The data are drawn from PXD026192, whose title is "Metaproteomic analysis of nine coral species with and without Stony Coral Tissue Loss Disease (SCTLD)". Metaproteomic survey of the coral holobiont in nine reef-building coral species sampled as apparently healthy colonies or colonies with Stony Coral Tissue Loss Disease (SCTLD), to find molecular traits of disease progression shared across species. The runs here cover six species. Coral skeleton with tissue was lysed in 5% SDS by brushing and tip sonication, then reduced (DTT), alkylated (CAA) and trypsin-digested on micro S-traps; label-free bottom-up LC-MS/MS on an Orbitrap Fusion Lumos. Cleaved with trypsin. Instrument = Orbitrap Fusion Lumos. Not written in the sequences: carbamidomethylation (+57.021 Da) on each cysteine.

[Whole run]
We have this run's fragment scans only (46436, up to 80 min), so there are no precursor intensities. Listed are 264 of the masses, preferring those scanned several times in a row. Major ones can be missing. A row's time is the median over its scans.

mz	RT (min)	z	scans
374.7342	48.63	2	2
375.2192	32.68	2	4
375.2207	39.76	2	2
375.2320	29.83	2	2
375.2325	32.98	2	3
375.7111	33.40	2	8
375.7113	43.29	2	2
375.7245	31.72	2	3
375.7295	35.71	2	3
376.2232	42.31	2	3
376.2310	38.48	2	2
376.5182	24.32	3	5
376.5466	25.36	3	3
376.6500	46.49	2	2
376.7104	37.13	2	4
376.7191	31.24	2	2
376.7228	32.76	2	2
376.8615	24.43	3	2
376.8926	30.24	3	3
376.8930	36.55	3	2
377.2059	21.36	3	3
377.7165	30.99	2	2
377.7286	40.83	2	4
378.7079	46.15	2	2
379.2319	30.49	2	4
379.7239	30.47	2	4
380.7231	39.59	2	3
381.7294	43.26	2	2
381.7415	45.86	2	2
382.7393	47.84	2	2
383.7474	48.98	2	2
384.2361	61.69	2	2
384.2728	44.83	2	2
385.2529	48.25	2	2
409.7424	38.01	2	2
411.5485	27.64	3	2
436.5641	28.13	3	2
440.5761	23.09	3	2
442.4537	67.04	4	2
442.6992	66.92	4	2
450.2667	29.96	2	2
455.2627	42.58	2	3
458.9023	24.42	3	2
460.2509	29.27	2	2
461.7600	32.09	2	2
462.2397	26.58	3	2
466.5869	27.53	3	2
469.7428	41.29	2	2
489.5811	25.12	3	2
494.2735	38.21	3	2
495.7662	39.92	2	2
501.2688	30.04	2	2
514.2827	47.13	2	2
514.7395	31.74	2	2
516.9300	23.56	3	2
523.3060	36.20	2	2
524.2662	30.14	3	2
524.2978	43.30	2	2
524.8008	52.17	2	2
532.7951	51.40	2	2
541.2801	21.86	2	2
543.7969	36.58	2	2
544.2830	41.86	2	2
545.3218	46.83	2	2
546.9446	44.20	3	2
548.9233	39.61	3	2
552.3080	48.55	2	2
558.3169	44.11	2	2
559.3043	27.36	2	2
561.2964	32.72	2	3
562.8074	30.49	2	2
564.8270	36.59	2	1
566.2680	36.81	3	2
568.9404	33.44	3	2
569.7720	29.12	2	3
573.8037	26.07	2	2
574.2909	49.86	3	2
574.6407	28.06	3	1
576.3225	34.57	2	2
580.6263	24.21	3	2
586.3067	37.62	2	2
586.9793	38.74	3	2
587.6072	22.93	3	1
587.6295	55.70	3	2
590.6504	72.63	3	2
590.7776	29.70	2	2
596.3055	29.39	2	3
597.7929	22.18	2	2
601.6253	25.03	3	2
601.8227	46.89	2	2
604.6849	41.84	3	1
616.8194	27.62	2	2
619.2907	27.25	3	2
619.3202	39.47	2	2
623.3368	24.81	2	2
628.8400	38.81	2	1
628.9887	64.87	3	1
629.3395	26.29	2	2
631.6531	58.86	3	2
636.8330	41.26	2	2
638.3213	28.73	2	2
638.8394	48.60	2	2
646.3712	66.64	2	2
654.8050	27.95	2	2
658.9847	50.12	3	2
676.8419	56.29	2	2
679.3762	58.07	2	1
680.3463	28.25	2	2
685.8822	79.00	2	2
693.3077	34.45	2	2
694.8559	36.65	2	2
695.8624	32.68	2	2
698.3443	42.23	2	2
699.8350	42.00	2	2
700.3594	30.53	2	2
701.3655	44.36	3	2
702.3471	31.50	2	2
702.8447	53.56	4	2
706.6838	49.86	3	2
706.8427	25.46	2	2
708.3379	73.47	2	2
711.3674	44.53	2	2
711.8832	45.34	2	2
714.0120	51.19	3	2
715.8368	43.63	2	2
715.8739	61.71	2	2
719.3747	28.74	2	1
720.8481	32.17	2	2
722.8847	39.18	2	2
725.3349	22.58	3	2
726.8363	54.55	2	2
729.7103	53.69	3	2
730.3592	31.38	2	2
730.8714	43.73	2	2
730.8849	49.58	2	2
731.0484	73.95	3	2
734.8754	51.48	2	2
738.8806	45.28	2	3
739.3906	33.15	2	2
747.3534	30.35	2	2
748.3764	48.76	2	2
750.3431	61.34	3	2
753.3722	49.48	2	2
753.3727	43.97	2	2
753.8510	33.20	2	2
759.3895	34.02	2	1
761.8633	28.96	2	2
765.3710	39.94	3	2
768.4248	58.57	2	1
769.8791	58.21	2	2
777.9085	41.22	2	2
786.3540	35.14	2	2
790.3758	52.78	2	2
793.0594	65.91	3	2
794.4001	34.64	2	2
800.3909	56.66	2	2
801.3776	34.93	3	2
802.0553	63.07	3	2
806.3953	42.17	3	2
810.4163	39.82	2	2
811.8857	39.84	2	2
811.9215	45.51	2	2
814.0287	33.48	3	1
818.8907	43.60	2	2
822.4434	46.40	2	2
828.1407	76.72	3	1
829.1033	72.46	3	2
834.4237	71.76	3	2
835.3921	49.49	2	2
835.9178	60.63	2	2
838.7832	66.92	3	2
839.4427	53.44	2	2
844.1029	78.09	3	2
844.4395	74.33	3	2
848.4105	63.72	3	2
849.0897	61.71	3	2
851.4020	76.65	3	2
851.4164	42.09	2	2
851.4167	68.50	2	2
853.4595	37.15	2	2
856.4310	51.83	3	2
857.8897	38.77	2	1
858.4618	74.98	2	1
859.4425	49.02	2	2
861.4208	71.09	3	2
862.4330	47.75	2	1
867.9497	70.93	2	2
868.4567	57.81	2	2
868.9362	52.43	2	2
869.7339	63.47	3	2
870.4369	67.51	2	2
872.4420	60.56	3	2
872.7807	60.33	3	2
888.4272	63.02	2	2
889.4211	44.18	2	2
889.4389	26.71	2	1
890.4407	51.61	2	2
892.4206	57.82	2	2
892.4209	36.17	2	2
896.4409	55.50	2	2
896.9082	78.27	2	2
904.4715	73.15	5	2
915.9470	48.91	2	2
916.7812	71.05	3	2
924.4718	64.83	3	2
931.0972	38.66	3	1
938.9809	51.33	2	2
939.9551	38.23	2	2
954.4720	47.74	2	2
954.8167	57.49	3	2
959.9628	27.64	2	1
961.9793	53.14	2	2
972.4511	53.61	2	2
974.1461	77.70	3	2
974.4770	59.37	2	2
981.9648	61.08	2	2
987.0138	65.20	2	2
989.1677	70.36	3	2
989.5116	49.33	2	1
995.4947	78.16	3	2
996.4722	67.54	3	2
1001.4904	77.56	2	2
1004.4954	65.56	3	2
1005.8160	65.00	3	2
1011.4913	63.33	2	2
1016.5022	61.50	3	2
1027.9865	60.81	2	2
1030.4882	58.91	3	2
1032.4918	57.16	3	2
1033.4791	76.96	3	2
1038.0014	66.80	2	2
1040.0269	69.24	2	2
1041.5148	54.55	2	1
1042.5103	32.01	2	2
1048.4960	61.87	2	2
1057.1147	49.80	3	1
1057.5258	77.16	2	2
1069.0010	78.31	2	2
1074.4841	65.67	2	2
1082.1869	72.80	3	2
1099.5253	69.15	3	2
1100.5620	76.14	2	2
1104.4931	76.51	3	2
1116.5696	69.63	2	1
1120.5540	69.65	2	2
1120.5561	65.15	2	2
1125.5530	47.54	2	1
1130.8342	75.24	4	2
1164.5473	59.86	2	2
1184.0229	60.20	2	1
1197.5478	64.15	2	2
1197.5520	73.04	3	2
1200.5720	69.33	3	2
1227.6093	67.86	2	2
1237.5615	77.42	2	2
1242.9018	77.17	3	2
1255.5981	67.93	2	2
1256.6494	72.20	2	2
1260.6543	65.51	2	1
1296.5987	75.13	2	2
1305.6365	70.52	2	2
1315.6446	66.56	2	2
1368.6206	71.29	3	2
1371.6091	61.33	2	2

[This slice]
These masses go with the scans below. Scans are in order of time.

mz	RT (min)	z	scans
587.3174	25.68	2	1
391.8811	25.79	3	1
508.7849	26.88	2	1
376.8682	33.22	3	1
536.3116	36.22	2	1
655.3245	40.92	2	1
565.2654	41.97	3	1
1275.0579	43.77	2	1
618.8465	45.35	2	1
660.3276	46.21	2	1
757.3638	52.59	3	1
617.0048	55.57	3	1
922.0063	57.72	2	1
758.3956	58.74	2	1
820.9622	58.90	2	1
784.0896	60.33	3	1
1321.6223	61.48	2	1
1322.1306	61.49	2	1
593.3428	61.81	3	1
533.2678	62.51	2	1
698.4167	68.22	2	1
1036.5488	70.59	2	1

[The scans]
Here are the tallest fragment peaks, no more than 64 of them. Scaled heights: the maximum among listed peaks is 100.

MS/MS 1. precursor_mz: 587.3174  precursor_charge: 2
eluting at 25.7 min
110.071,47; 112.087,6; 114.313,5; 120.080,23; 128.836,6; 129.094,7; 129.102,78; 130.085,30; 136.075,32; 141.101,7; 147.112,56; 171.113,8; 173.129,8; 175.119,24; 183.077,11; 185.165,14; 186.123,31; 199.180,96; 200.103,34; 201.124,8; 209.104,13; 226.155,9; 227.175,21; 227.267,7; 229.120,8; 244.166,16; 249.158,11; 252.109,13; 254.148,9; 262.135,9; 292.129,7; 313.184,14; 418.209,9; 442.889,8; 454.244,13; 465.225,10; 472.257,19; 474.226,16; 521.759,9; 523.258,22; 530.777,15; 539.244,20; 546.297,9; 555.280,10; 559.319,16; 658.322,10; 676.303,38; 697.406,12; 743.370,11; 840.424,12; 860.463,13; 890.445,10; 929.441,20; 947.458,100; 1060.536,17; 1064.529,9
Best candidate: IIGTLHNYDK (99%)
Ions assigned: 147.112 = y1 | 262.135 = y2 | 539.244 = y4 | 676.303 = y5 | 890.445 = y7 | 947.458 = y8 | 474.226 = y8^2+ | 1060.536 = y9 | 530.777 = y9^2+ | 227.175 = b2 | 129.102 = y1-H2O | 130.085 = y1-NH3 | 929.441 = y8-H2O | 465.225 = y8-H2O^2+ | 199.180 = a2 | 171.113 = internal IG | 252.109 = internal HN | 110.071 = imm(H) | 136.075 = imm(Y)

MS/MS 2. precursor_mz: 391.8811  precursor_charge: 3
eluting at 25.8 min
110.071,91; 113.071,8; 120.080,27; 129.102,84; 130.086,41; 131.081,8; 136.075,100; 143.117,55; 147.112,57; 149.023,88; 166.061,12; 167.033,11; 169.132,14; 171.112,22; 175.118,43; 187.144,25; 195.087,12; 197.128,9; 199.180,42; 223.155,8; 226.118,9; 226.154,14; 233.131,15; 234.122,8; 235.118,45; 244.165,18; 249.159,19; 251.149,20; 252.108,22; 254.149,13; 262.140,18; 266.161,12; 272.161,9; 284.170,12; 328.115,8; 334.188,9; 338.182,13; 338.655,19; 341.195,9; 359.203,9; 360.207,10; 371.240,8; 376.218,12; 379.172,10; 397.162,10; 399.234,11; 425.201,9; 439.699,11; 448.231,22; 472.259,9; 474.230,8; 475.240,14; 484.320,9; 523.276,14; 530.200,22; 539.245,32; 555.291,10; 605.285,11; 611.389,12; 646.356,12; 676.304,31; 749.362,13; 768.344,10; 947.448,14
Same neutral mass as scan 1, in a different charge state and at about the same time. The peaks in common include that scan's y1, y2, y4, y5, y8 and y8^2+.
Best candidate: IIGTLHNYDK (99%)
Ions assigned: 147.112 = y1 | 262.140 = y2 | 425.201 = y3 | 539.245 = y4 | 676.304 = y5 | 338.655 = y5^2+ | 947.448 = y8 | 474.230 = y8^2+ | 129.102 = y1-H2O | 130.086 = y1-NH3 | 448.231 = b8-NH3^2+ | 199.180 = a2 | 254.149 = internal IGT-H2O | 272.161 = internal IGT | 530.200 = internal HNYD | 110.071 = imm(H) | 136.075 = imm(Y)

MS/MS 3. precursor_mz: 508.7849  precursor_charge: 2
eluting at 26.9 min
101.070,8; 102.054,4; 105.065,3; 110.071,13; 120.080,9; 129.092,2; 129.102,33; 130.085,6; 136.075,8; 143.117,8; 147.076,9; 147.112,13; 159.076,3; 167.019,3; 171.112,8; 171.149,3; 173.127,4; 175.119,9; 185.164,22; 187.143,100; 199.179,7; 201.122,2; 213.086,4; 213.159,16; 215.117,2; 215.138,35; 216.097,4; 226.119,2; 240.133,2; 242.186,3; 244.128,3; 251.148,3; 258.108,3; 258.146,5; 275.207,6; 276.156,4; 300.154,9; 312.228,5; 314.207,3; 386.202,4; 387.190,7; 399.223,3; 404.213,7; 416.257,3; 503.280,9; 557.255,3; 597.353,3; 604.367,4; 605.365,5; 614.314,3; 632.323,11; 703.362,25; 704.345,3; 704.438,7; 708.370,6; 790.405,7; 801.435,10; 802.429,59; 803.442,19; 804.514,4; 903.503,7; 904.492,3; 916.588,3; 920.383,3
Best candidate: TIVAEVQEK (99%)
Ions assigned: 147.112 = y1 | 276.156 = y2 | 404.213 = y3 | 503.280 = y4 | 632.323 = y5 | 703.362 = y6 | 802.429 = y7 | 215.138 = b2 | 314.207 = b3 | 129.102 = y1-H2O | 130.085 = y1-NH3 | 258.146 = y2-H2O | 386.202 = y3-H2O | 387.190 = y3-NH3 | 614.314 = y5-H2O | 187.143 = a2 | 143.117 = internal VA-CO | 171.112 = internal VA | 185.164 = internal IV-CO | 213.159 = internal IV | 258.108 = internal QE | 300.154 = internal VAE | 399.223 = internal VAEV | 101.070 = imm(Q) | 102.054 = imm(E)

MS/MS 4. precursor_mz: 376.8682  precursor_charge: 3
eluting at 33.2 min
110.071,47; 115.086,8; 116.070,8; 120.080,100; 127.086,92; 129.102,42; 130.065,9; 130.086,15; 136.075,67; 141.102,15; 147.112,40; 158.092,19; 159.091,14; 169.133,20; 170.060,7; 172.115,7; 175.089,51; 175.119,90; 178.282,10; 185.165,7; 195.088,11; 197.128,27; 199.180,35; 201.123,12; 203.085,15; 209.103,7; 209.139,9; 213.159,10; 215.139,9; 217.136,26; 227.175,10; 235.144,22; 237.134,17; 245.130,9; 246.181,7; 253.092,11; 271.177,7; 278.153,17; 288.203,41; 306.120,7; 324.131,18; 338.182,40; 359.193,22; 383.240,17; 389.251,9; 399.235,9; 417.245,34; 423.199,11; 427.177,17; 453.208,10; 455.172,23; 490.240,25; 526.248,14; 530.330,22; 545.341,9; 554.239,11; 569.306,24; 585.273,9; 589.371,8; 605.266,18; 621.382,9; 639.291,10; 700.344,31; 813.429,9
Best candidate: AMLLMADHVK (95%)
Ions assigned: 147.112 = y1 | 246.181 = y2 | 383.240 = y3 | 569.306 = y5 | 700.344 = y6 | 813.429 = y7 | 203.085 = b2 | 129.102 = y1-H2O | 130.086 = y1-NH3 | 175.089 = a2 | 110.071 = imm(H)

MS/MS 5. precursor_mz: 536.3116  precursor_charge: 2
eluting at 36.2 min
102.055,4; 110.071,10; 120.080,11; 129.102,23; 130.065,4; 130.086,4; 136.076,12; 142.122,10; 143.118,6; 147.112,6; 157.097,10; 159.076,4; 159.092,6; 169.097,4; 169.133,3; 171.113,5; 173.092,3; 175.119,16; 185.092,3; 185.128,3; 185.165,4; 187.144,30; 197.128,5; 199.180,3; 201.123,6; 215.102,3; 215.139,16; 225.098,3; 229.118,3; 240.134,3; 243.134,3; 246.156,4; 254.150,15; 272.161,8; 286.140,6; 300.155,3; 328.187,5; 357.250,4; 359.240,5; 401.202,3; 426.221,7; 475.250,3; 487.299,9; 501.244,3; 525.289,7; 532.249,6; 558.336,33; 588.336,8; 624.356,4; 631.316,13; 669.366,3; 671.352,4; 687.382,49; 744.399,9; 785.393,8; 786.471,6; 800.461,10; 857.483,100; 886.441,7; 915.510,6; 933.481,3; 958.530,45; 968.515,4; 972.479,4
Best candidate: ITGLEAQLAR (99%)
Ions assigned: 175.119 = y1 | 246.156 = y2 | 359.240 = y3 | 487.299 = y4 | 558.336 = y5 | 687.382 = y6 | 800.461 = y7 | 857.483 = y8 | 958.530 = y9 | 215.139 = b2 | 272.161 = b3 | 669.366 = y6-H2O | 197.128 = b2-H2O | 254.150 = b3-H2O | 187.144 = a2 | 143.118 = internal GL-CO | 159.076 = internal TG | 171.113 = internal GL | 185.128 = internal LA | 243.134 = internal LE | 300.155 = internal GLE | 401.202 = internal TGLE | 102.055 = imm(E)

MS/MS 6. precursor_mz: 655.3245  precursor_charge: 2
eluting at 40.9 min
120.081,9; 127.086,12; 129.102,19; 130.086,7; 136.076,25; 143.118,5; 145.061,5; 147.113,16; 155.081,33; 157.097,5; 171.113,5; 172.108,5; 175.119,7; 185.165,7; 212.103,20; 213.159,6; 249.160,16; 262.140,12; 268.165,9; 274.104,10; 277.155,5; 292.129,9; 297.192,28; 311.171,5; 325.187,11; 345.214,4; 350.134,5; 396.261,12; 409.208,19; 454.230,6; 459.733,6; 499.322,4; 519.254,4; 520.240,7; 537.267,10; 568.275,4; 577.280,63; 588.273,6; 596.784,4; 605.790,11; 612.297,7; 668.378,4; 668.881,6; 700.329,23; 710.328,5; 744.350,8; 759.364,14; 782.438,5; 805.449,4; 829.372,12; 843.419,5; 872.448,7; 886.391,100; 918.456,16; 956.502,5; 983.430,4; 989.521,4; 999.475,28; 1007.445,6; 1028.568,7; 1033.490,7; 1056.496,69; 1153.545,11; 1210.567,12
Best candidate: VGPGLGEYQFDK (99%)
Ions assigned: 147.113 = y1 | 262.140 = y2 | 409.208 = y3 | 537.267 = y4 | 700.329 = y5 | 829.372 = y6 | 886.391 = y7 | 999.475 = y8 | 1056.496 = y9 | 1153.545 = y10 | 577.280 = y10^2+ | 1210.567 = y11 | 605.790 = y11^2+ | 157.097 = b2 | 311.171 = b4 | 130.086 = y1-NH3 | 519.254 = y4-H2O | 520.240 = y4-NH3 | 568.275 = y10-H2O^2+ | 596.784 = y11-H2O^2+ | 129.102 = a2 | 127.086 = internal GP-CO | 143.118 = internal GL-CO | 155.081 = internal GP | 171.113 = internal GL | 212.103 = internal GPG | 268.165 = internal PGL | 292.129 = internal YQ | 325.187 = internal GPGL | 350.134 = internal GEY | 454.230 = internal PGLGE | 120.081 = imm(F) | 136.076 = imm(Y)

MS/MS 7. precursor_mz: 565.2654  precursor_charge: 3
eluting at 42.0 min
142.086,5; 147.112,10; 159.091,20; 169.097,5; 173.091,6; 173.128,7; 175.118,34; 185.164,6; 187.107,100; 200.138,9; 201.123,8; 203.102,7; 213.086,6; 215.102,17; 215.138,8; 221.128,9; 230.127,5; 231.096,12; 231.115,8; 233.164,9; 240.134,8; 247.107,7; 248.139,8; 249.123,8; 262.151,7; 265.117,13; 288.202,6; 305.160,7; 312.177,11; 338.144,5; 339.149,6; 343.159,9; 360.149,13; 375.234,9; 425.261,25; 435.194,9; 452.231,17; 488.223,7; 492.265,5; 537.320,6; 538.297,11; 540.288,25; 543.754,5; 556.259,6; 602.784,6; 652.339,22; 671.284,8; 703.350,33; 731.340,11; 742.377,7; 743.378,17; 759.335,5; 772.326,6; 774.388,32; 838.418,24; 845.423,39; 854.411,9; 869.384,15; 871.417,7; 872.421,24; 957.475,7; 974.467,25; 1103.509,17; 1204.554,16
Best candidate: DVQFTEEAAYDLHR (99%)
Ions assigned: 175.118 = y1 | 312.177 = y2 | 425.261 = y3 | 540.288 = y4 | 703.350 = y5 | 774.388 = y6 | 845.423 = y7 | 974.467 = y8 | 1103.509 = y9 | 1204.554 = y10 | 602.784 = y10^2+ | 215.102 = b2 | 343.159 = b3 | 731.340 = y12-H2O^2+ | 187.107 = a2 | 203.102 = internal TE-CO | 213.086 = internal TE-H2O | 221.128 = internal FT-CO | 231.096 = internal TE | 249.123 = internal FT

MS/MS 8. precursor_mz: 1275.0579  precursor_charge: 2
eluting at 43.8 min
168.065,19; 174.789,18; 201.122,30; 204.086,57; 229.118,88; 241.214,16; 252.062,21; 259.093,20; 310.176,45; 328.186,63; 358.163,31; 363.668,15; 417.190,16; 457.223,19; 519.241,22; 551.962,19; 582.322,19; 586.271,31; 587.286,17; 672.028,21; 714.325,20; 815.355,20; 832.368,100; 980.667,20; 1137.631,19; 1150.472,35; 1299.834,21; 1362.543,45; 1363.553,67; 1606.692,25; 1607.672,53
Best candidate: unidentified

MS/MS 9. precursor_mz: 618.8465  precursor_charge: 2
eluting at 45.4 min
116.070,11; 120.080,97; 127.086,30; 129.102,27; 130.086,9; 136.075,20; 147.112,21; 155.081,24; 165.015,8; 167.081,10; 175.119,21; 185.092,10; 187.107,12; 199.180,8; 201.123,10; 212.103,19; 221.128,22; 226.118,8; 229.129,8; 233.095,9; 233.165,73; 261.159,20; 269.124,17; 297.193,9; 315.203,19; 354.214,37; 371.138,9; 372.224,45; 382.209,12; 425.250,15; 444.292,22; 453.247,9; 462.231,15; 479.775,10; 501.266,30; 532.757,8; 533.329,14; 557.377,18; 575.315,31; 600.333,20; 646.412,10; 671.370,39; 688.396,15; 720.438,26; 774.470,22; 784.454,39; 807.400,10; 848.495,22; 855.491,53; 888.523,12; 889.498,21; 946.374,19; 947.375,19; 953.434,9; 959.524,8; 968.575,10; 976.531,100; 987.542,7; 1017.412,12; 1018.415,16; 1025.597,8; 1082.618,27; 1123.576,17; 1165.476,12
Best candidate: GPGGLAIAVEGPAK (90%)
Ions assigned: 147.112 = y1 | 315.203 = y3 | 372.224 = y4 | 501.266 = y5 | 600.333 = y6 | 671.370 = y7 | 784.454 = y8 | 855.491 = y9 | 968.575 = y10 | 1025.597 = y11 | 1082.618 = y12 | 155.081 = b2 | 212.103 = b3 | 269.124 = b4 | 382.209 = b5 | 453.247 = b6 | 129.102 = y1-H2O | 130.086 = y1-NH3 | 201.123 = y2-NH3 | 297.193 = y3-H2O | 354.214 = y4-H2O | 127.086 = a2 | 425.250 = a6 | 226.118 = internal GPA

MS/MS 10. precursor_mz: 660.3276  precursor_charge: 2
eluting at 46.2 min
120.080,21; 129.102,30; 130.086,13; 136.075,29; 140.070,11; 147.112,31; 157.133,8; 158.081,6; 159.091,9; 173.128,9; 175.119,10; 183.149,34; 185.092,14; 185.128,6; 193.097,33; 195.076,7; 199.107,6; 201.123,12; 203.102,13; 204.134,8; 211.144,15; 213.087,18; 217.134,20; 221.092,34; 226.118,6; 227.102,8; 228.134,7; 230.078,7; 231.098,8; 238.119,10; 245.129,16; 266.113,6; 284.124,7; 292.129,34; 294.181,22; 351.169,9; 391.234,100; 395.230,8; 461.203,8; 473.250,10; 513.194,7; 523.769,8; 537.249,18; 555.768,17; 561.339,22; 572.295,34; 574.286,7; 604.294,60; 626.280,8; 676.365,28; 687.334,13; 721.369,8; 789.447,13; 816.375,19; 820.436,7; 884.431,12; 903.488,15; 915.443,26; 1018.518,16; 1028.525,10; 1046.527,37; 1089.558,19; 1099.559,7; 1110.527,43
Best candidate: GYALVEYETFK (99%)
Ions assigned: 147.112 = y1 | 294.181 = y2 | 395.230 = y3 | 687.334 = y5 | 816.375 = y6 | 915.443 = y7 | 1028.525 = y8 | 1099.559 = y9 | 221.092 = b2 | 292.129 = b3 | 129.102 = y1-H2O | 130.086 = y1-NH3 | 193.097 = a2 | 120.080 = imm(F) | 136.075 = imm(Y)

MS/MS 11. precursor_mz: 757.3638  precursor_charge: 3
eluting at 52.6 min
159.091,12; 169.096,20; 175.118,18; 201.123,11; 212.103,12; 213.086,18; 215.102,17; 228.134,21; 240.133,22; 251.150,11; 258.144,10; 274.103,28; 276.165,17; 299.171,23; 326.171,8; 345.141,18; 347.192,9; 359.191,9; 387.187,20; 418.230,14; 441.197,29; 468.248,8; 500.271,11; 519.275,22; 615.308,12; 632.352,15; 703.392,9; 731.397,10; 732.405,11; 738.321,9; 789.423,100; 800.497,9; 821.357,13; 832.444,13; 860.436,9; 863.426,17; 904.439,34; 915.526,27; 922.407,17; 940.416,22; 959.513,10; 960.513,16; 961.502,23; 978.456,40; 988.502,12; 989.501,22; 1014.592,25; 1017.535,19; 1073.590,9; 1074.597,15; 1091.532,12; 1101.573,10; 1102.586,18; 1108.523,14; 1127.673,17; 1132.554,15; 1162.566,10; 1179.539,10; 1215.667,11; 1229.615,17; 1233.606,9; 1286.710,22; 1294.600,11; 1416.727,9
Best candidate: LHEDWGTTPAAIDCALTAAEK (99%)
Ions assigned: 347.192 = y3 | 418.230 = y4 | 519.275 = y5 | 632.352 = y6 | 703.392 = y7 | 863.426 = y8 | 978.456 = y9 | 1091.532 = y10 | 1162.566 = y11 | 1233.606 = y12 | 251.150 = b2 | 738.321 = b6 | 940.416 = b8 | 1108.523 = b10 | 1179.539 = b11 | 258.144 = y2-H2O | 821.357 = b7-H2O | 922.407 = b8-H2O | 240.133 = internal PAA | 159.091 = imm(W)

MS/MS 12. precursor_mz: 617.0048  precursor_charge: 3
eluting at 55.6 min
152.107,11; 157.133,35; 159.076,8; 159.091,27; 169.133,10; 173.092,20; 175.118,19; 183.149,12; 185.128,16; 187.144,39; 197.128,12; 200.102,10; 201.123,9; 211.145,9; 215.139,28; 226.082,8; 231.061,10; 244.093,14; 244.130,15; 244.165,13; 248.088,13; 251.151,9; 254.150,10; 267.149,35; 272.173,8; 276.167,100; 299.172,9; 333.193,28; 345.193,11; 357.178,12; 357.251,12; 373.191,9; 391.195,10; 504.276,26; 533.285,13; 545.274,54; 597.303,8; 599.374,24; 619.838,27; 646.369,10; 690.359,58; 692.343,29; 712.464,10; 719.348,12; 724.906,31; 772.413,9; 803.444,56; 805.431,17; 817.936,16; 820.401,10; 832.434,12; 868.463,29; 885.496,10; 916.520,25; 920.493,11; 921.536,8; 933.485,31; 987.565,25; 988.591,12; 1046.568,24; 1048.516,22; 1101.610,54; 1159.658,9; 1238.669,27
Best candidate: ITGEPLHNAIIWLDTR (99%)
Ions assigned: 175.118 = y1 | 276.167 = y2 | 391.195 = y3 | 504.276 = y4 | 690.359 = y5 | 803.444 = y6 | 916.520 = y7 | 987.565 = y8 | 1101.610 = y9 | 1238.669 = y10 | 619.838 = y10^2+ | 724.906 = y12^2+ | 817.936 = y14^2+ | 868.463 = y15^2+ | 215.139 = b2 | 933.485 = b9 | 1046.568 = b10 | 1159.658 = b11 | 244.130 = y4-NH3^2+ | 197.128 = b2-H2O | 254.150 = b3-H2O | 187.144 = a2 | 244.165 = a3 | 157.133 = internal AI-CO | 159.076 = internal TG | 183.149 = internal PL-CO | 185.128 = internal AI | 211.145 = internal PL | 251.151 = internal LH | 299.172 = internal NAI | 533.285 = internal PLHNA | 646.369 = internal PLHNAI | 159.091 = imm(W)

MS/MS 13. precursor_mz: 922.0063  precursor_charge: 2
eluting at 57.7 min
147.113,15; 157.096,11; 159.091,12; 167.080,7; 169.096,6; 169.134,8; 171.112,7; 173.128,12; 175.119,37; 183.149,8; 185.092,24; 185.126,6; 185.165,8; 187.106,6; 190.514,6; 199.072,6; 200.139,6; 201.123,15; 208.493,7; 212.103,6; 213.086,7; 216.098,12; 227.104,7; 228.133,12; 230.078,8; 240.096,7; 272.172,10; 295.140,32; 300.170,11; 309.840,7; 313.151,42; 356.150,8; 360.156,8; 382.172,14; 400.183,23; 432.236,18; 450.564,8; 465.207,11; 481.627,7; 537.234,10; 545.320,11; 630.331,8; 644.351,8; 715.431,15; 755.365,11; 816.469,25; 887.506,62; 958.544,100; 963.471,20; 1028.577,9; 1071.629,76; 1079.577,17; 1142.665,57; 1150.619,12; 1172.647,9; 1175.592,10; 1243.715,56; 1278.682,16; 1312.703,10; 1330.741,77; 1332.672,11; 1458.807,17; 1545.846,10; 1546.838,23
Best candidate: LSPSQSTALAATGLIWAR (99%)
Ions assigned: 175.119 = y1 | 432.236 = y3 | 545.320 = y4 | 715.431 = y6 | 816.469 = y7 | 887.506 = y8 | 958.544 = y9 | 1071.629 = y10 | 1142.665 = y11 | 1243.715 = y12 | 1330.741 = y13 | 1458.807 = y14 | 1545.846 = y15 | 201.123 = b2 | 755.365 = b8-NH3 | 173.128 = a2 | 157.096 = internal SP-CO | 167.080 = internal SP-H2O | 171.112 = internal GL | 185.092 = internal SP | 185.126 = internal AL | 216.098 = internal SQ | 295.140 = internal PSQ-H2O | 300.170 = internal IW | 313.151 = internal PSQ | 400.183 = internal SPSQ | 159.091 = imm(W)

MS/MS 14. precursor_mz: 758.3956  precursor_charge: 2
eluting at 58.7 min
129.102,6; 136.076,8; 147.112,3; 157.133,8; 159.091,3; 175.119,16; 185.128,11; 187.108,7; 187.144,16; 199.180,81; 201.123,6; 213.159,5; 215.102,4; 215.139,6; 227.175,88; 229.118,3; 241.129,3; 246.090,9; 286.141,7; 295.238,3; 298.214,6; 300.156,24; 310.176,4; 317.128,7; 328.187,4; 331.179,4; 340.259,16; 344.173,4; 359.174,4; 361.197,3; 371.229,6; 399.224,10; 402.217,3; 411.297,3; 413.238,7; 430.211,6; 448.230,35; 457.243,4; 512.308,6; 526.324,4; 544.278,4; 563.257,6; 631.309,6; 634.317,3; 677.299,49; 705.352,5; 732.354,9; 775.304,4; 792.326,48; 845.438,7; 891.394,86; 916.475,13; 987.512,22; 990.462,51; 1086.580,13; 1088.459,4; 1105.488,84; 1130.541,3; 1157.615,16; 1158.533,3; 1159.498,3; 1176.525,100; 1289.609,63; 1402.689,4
Best candidate: LLLADVVDNDSWR (99%)
Ions assigned: 175.119 = y1 | 361.197 = y2 | 448.230 = y3 | 563.257 = y4 | 677.299 = y5 | 792.326 = y6 | 891.394 = y7 | 990.462 = y8 | 1105.488 = y9 | 1176.525 = y10 | 1289.609 = y11 | 1402.689 = y12 | 227.175 = b2 | 340.259 = b3 | 411.297 = b4 | 526.324 = b5 | 344.173 = y2-NH3 | 775.304 = y6-NH3 | 1088.459 = y9-NH3 | 1159.498 = y10-NH3 | 199.180 = a2 | 157.133 = internal LA-CO | 185.128 = internal LA | 187.108 = internal DV-CO | 215.102 = internal DV | 286.141 = internal ADV | 298.214 = internal LLA | 300.156 = internal LAD | 399.224 = internal LADV | 413.238 = internal LLAD | 159.091 = imm(W)

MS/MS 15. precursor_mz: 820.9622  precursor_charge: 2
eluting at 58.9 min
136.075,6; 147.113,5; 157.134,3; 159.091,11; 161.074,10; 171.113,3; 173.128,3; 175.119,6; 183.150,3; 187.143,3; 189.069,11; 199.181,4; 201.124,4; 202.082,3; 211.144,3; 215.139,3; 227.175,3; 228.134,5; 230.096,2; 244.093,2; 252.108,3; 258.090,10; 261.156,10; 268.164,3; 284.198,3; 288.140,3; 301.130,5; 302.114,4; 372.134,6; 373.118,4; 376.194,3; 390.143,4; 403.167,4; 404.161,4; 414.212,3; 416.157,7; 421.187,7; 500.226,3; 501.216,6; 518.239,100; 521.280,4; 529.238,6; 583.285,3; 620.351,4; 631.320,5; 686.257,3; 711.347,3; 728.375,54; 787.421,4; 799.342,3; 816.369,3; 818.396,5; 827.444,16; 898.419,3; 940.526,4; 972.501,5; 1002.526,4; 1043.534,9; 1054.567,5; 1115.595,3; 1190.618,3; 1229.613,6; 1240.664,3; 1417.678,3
Best candidate: no peptide assigned

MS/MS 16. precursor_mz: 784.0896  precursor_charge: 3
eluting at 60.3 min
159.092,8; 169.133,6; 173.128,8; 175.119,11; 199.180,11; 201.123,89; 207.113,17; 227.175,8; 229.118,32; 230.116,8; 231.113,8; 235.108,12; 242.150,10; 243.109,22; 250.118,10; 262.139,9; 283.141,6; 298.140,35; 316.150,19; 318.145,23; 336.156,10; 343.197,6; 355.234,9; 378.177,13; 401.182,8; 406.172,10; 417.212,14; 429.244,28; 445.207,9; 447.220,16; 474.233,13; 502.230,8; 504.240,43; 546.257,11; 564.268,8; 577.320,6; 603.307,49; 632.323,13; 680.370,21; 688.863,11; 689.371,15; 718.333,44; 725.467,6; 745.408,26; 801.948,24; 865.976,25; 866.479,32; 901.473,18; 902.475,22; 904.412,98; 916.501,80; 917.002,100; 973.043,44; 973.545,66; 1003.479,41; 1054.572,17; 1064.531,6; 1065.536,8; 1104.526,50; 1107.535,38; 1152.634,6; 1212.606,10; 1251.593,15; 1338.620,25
Best candidate: GANYLTQILLRPGASDLTGSFR (99%)
Ions assigned: 175.119 = y1 | 680.370 = y6 | 1107.535 = y11 | 632.323 = y12^2+ | 688.863 = y13^2+ | 745.408 = y14^2+ | 801.948 = y15^2+ | 865.976 = y16^2+ | 916.501 = y17^2+ | 973.043 = y18^2+ | 1054.572 = y19^2+ | 243.109 = b3 | 406.172 = b4 | 502.230 = b5-NH3 | 378.177 = a4 | 298.140 = internal SDL-H2O | 316.150 = internal SDL | 343.197 = internal LTQ | 355.234 = internal QIL | 689.371 = y13^2+ isotope | 866.479 = y16^2+ isotope | 917.002 = y17^2+ isotope | 973.545 = y18^2+ isotope

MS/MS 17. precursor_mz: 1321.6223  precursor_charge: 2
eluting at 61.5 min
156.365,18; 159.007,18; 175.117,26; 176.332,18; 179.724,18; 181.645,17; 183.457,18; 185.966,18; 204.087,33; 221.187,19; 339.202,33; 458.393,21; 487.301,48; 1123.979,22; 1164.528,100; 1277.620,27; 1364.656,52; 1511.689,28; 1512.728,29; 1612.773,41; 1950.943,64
Best candidate: ENGIDYPIQTFSIGMEGSTDVAAAR (90%)
Ions assigned: 175.117 = y1 | 487.301 = y5 | 1164.528 = y12 | 1277.620 = y13 | 1364.656 = y14 | 1511.689 = y15 | 1612.773 = y16 | 1950.943 = y19 | 339.202 = internal PIQ

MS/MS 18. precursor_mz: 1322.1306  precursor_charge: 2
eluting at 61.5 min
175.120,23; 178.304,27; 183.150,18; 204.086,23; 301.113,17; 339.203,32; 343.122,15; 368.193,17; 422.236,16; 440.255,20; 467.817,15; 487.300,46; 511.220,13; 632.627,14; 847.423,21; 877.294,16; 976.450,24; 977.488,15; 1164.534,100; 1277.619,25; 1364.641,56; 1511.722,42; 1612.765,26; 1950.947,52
Best candidate: ENGIDYPIQTFSIGMEGSTDVAAAR via the M+1 peak (90%)
Ions assigned: 175.120 = y1 | 487.300 = y5 | 847.423 = y9 | 976.450 = y10 | 1164.534 = y12 | 1277.619 = y13 | 1364.641 = y14 | 1511.722 = y15 | 1612.765 = y16 | 1950.947 = y19 | 301.113 = b3 | 511.220 = b5-H2O | 339.203 = internal PIQ

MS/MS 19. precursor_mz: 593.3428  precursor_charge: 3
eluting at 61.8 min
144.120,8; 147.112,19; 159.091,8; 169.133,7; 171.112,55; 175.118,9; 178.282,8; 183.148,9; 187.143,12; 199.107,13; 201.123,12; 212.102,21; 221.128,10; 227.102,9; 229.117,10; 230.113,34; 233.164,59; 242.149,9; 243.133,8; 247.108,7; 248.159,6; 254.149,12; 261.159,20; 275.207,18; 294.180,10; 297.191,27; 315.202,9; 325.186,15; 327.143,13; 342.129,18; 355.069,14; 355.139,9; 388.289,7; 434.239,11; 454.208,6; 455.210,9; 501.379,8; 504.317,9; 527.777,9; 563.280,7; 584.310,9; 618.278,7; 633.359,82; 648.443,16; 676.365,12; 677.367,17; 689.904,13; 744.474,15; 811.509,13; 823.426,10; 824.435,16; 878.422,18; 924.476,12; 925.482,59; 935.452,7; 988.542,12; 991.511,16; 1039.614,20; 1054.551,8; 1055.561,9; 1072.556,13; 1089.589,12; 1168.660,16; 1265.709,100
Best candidate: GLAGTLPEDLYFLIKK (99%)
Ions assigned: 147.112 = y1 | 275.207 = y2 | 388.289 = y3 | 501.379 = y4 | 648.443 = y5 | 811.509 = y6 | 1039.614 = y8 | 1168.660 = y9 | 1265.709 = y10 | 633.359 = y10^2+ | 689.904 = y11^2+ | 171.112 = b2 | 242.149 = b3 | 212.102 = internal AGT-H2O | 230.113 = internal AGT | 342.129 = internal PED | 455.210 = internal LPED | 618.278 = internal PEDLY

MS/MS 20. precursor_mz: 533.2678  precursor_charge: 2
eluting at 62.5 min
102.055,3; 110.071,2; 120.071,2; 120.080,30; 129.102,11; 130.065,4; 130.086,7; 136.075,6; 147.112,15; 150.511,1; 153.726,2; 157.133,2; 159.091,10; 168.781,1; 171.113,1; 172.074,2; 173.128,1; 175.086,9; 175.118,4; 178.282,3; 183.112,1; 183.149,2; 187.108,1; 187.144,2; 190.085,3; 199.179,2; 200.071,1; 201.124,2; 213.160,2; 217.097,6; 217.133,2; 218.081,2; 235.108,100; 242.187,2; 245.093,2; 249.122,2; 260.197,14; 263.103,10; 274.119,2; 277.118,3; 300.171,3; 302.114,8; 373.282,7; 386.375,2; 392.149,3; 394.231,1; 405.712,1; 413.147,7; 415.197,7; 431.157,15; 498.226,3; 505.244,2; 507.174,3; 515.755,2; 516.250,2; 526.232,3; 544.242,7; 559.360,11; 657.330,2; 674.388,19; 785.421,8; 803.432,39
Best candidate: DFEDWLLK (99%)
Ions assigned: 147.112 = y1 | 260.197 = y2 | 373.282 = y3 | 559.360 = y4 | 674.388 = y5 | 803.432 = y6 | 263.103 = b2 | 392.149 = b3 | 507.174 = b4 | 129.102 = y1-H2O | 130.086 = y1-NH3 | 242.187 = y2-H2O | 785.421 = y6-H2O | 245.093 = b2-H2O | 235.108 = a2 | 249.122 = internal FE-CO | 274.119 = internal DW-CO | 277.118 = internal FE | 300.171 = internal WL | 302.114 = internal DW | 413.147 = internal EDW-H2O | 415.197 = internal DWL | 431.157 = internal EDW | 544.242 = internal EDWL | 102.055 = imm(E) | 120.080 = imm(F) | 159.091 = imm(W)

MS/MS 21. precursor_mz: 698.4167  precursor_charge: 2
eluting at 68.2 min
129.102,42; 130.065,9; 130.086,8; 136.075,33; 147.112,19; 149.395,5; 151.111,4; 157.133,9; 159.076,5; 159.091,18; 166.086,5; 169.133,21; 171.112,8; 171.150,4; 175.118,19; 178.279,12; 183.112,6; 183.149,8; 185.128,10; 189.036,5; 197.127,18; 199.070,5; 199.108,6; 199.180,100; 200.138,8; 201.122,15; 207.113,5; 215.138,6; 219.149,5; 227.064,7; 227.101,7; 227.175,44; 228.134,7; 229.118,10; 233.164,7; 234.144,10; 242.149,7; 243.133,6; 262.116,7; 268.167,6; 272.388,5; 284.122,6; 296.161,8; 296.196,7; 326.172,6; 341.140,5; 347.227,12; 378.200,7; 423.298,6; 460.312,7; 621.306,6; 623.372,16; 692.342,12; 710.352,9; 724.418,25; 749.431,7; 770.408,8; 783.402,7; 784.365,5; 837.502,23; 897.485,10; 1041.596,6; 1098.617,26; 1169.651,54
Best candidate: LLAGGFLTYILSK (99%)
Ions assigned: 147.112 = y1 | 234.144 = y2 | 347.227 = y3 | 460.312 = y4 | 623.372 = y5 | 724.418 = y6 | 837.502 = y7 | 1041.596 = y9 | 1098.617 = y10 | 1169.651 = y11 | 227.175 = b2 | 129.102 = y1-H2O | 130.086 = y1-NH3 | 199.180 = a2 | 157.133 = internal LA-CO | 183.112 = internal LS-H2O | 185.128 = internal LA | 197.127 = internal LT-H2O | 201.122 = internal LS | 215.138 = internal LT | 242.149 = internal LAG | 262.116 = internal GGF | 378.200 = internal LTY | 136.075 = imm(Y)

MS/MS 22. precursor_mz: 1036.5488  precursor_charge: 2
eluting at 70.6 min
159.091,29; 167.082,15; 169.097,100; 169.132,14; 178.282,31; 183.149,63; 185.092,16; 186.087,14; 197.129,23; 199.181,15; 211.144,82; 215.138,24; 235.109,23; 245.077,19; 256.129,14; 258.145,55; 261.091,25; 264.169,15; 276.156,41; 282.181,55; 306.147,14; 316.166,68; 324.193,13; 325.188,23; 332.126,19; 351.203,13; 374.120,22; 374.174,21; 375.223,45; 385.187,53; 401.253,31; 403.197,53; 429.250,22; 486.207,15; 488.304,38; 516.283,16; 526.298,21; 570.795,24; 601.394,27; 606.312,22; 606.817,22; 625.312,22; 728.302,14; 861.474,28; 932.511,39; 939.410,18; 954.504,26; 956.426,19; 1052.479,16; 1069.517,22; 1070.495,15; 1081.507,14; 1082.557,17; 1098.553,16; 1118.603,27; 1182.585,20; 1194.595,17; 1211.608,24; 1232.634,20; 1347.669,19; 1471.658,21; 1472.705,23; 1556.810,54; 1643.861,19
Best candidate: IPAFSPLNNWAMELLVEK (99%)
Ions assigned: 276.156 = y2 | 375.223 = y3 | 488.304 = y4 | 601.394 = y5 | 861.474 = y7 | 932.511 = y8 | 1118.603 = y9 | 1232.634 = y10 | 1556.810 = y13 | 1643.861 = y14 | 211.144 = b2 | 282.181 = b3 | 429.250 = b4 | 516.283 = b5 | 954.504 = b9 | 1211.608 = b11 | 258.145 = y2-H2O | 264.169 = b3-H2O | 1194.595 = b11-NH3 | 183.149 = a2 | 401.253 = a4 | 167.082 = internal SP-H2O | 169.097 = internal PA | 185.092 = internal SP | 235.109 = internal FS | 261.091 = internal ME | 306.147 = internal AFS | 316.166 = internal PAF | 325.188 = internal PLN | 332.126 = internal AME | 374.174 = internal MEL | 403.197 = internal PAFS | 486.207 = internal NNWA | 625.312 = internal PLNNW | 159.091 = imm(W)

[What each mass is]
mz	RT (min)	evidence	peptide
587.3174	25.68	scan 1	IIGTLHNYDK
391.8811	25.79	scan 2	IIGTLHNYDK
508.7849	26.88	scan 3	TIVAEVQEK
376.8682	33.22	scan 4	AMLLMADHVK
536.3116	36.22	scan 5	ITGLEAQLAR
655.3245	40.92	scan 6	VGPGLGEYQFDK
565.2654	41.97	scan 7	DVQFTEEAAYDLHR
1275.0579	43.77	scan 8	unknown
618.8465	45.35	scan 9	GPGGLAIAVEGPAK
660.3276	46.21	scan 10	GYALVEYETFK
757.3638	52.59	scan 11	LHEDWGTTPAAIDCALTAAEK
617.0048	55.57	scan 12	ITGEPLHNAIIWLDTR
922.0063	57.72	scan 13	LSPSQSTALAATGLIWAR
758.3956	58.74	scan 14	LLLADVVDNDSWR
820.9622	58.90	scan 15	unknown
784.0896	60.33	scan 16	GANYLTQILLRPGASDLTGSFR
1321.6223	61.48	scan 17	ENGIDYPIQTFSIGMEGSTDVAAAR
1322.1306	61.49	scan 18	ENGIDYPIQTFSIGMEGSTDVAAAR via the M+1 peak
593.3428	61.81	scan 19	GLAGTLPEDLYFLIKK
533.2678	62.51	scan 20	DFEDWLLK
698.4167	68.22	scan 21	LLAGGFLTYILSK
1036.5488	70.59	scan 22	IPAFSPLNNWAMELLVEK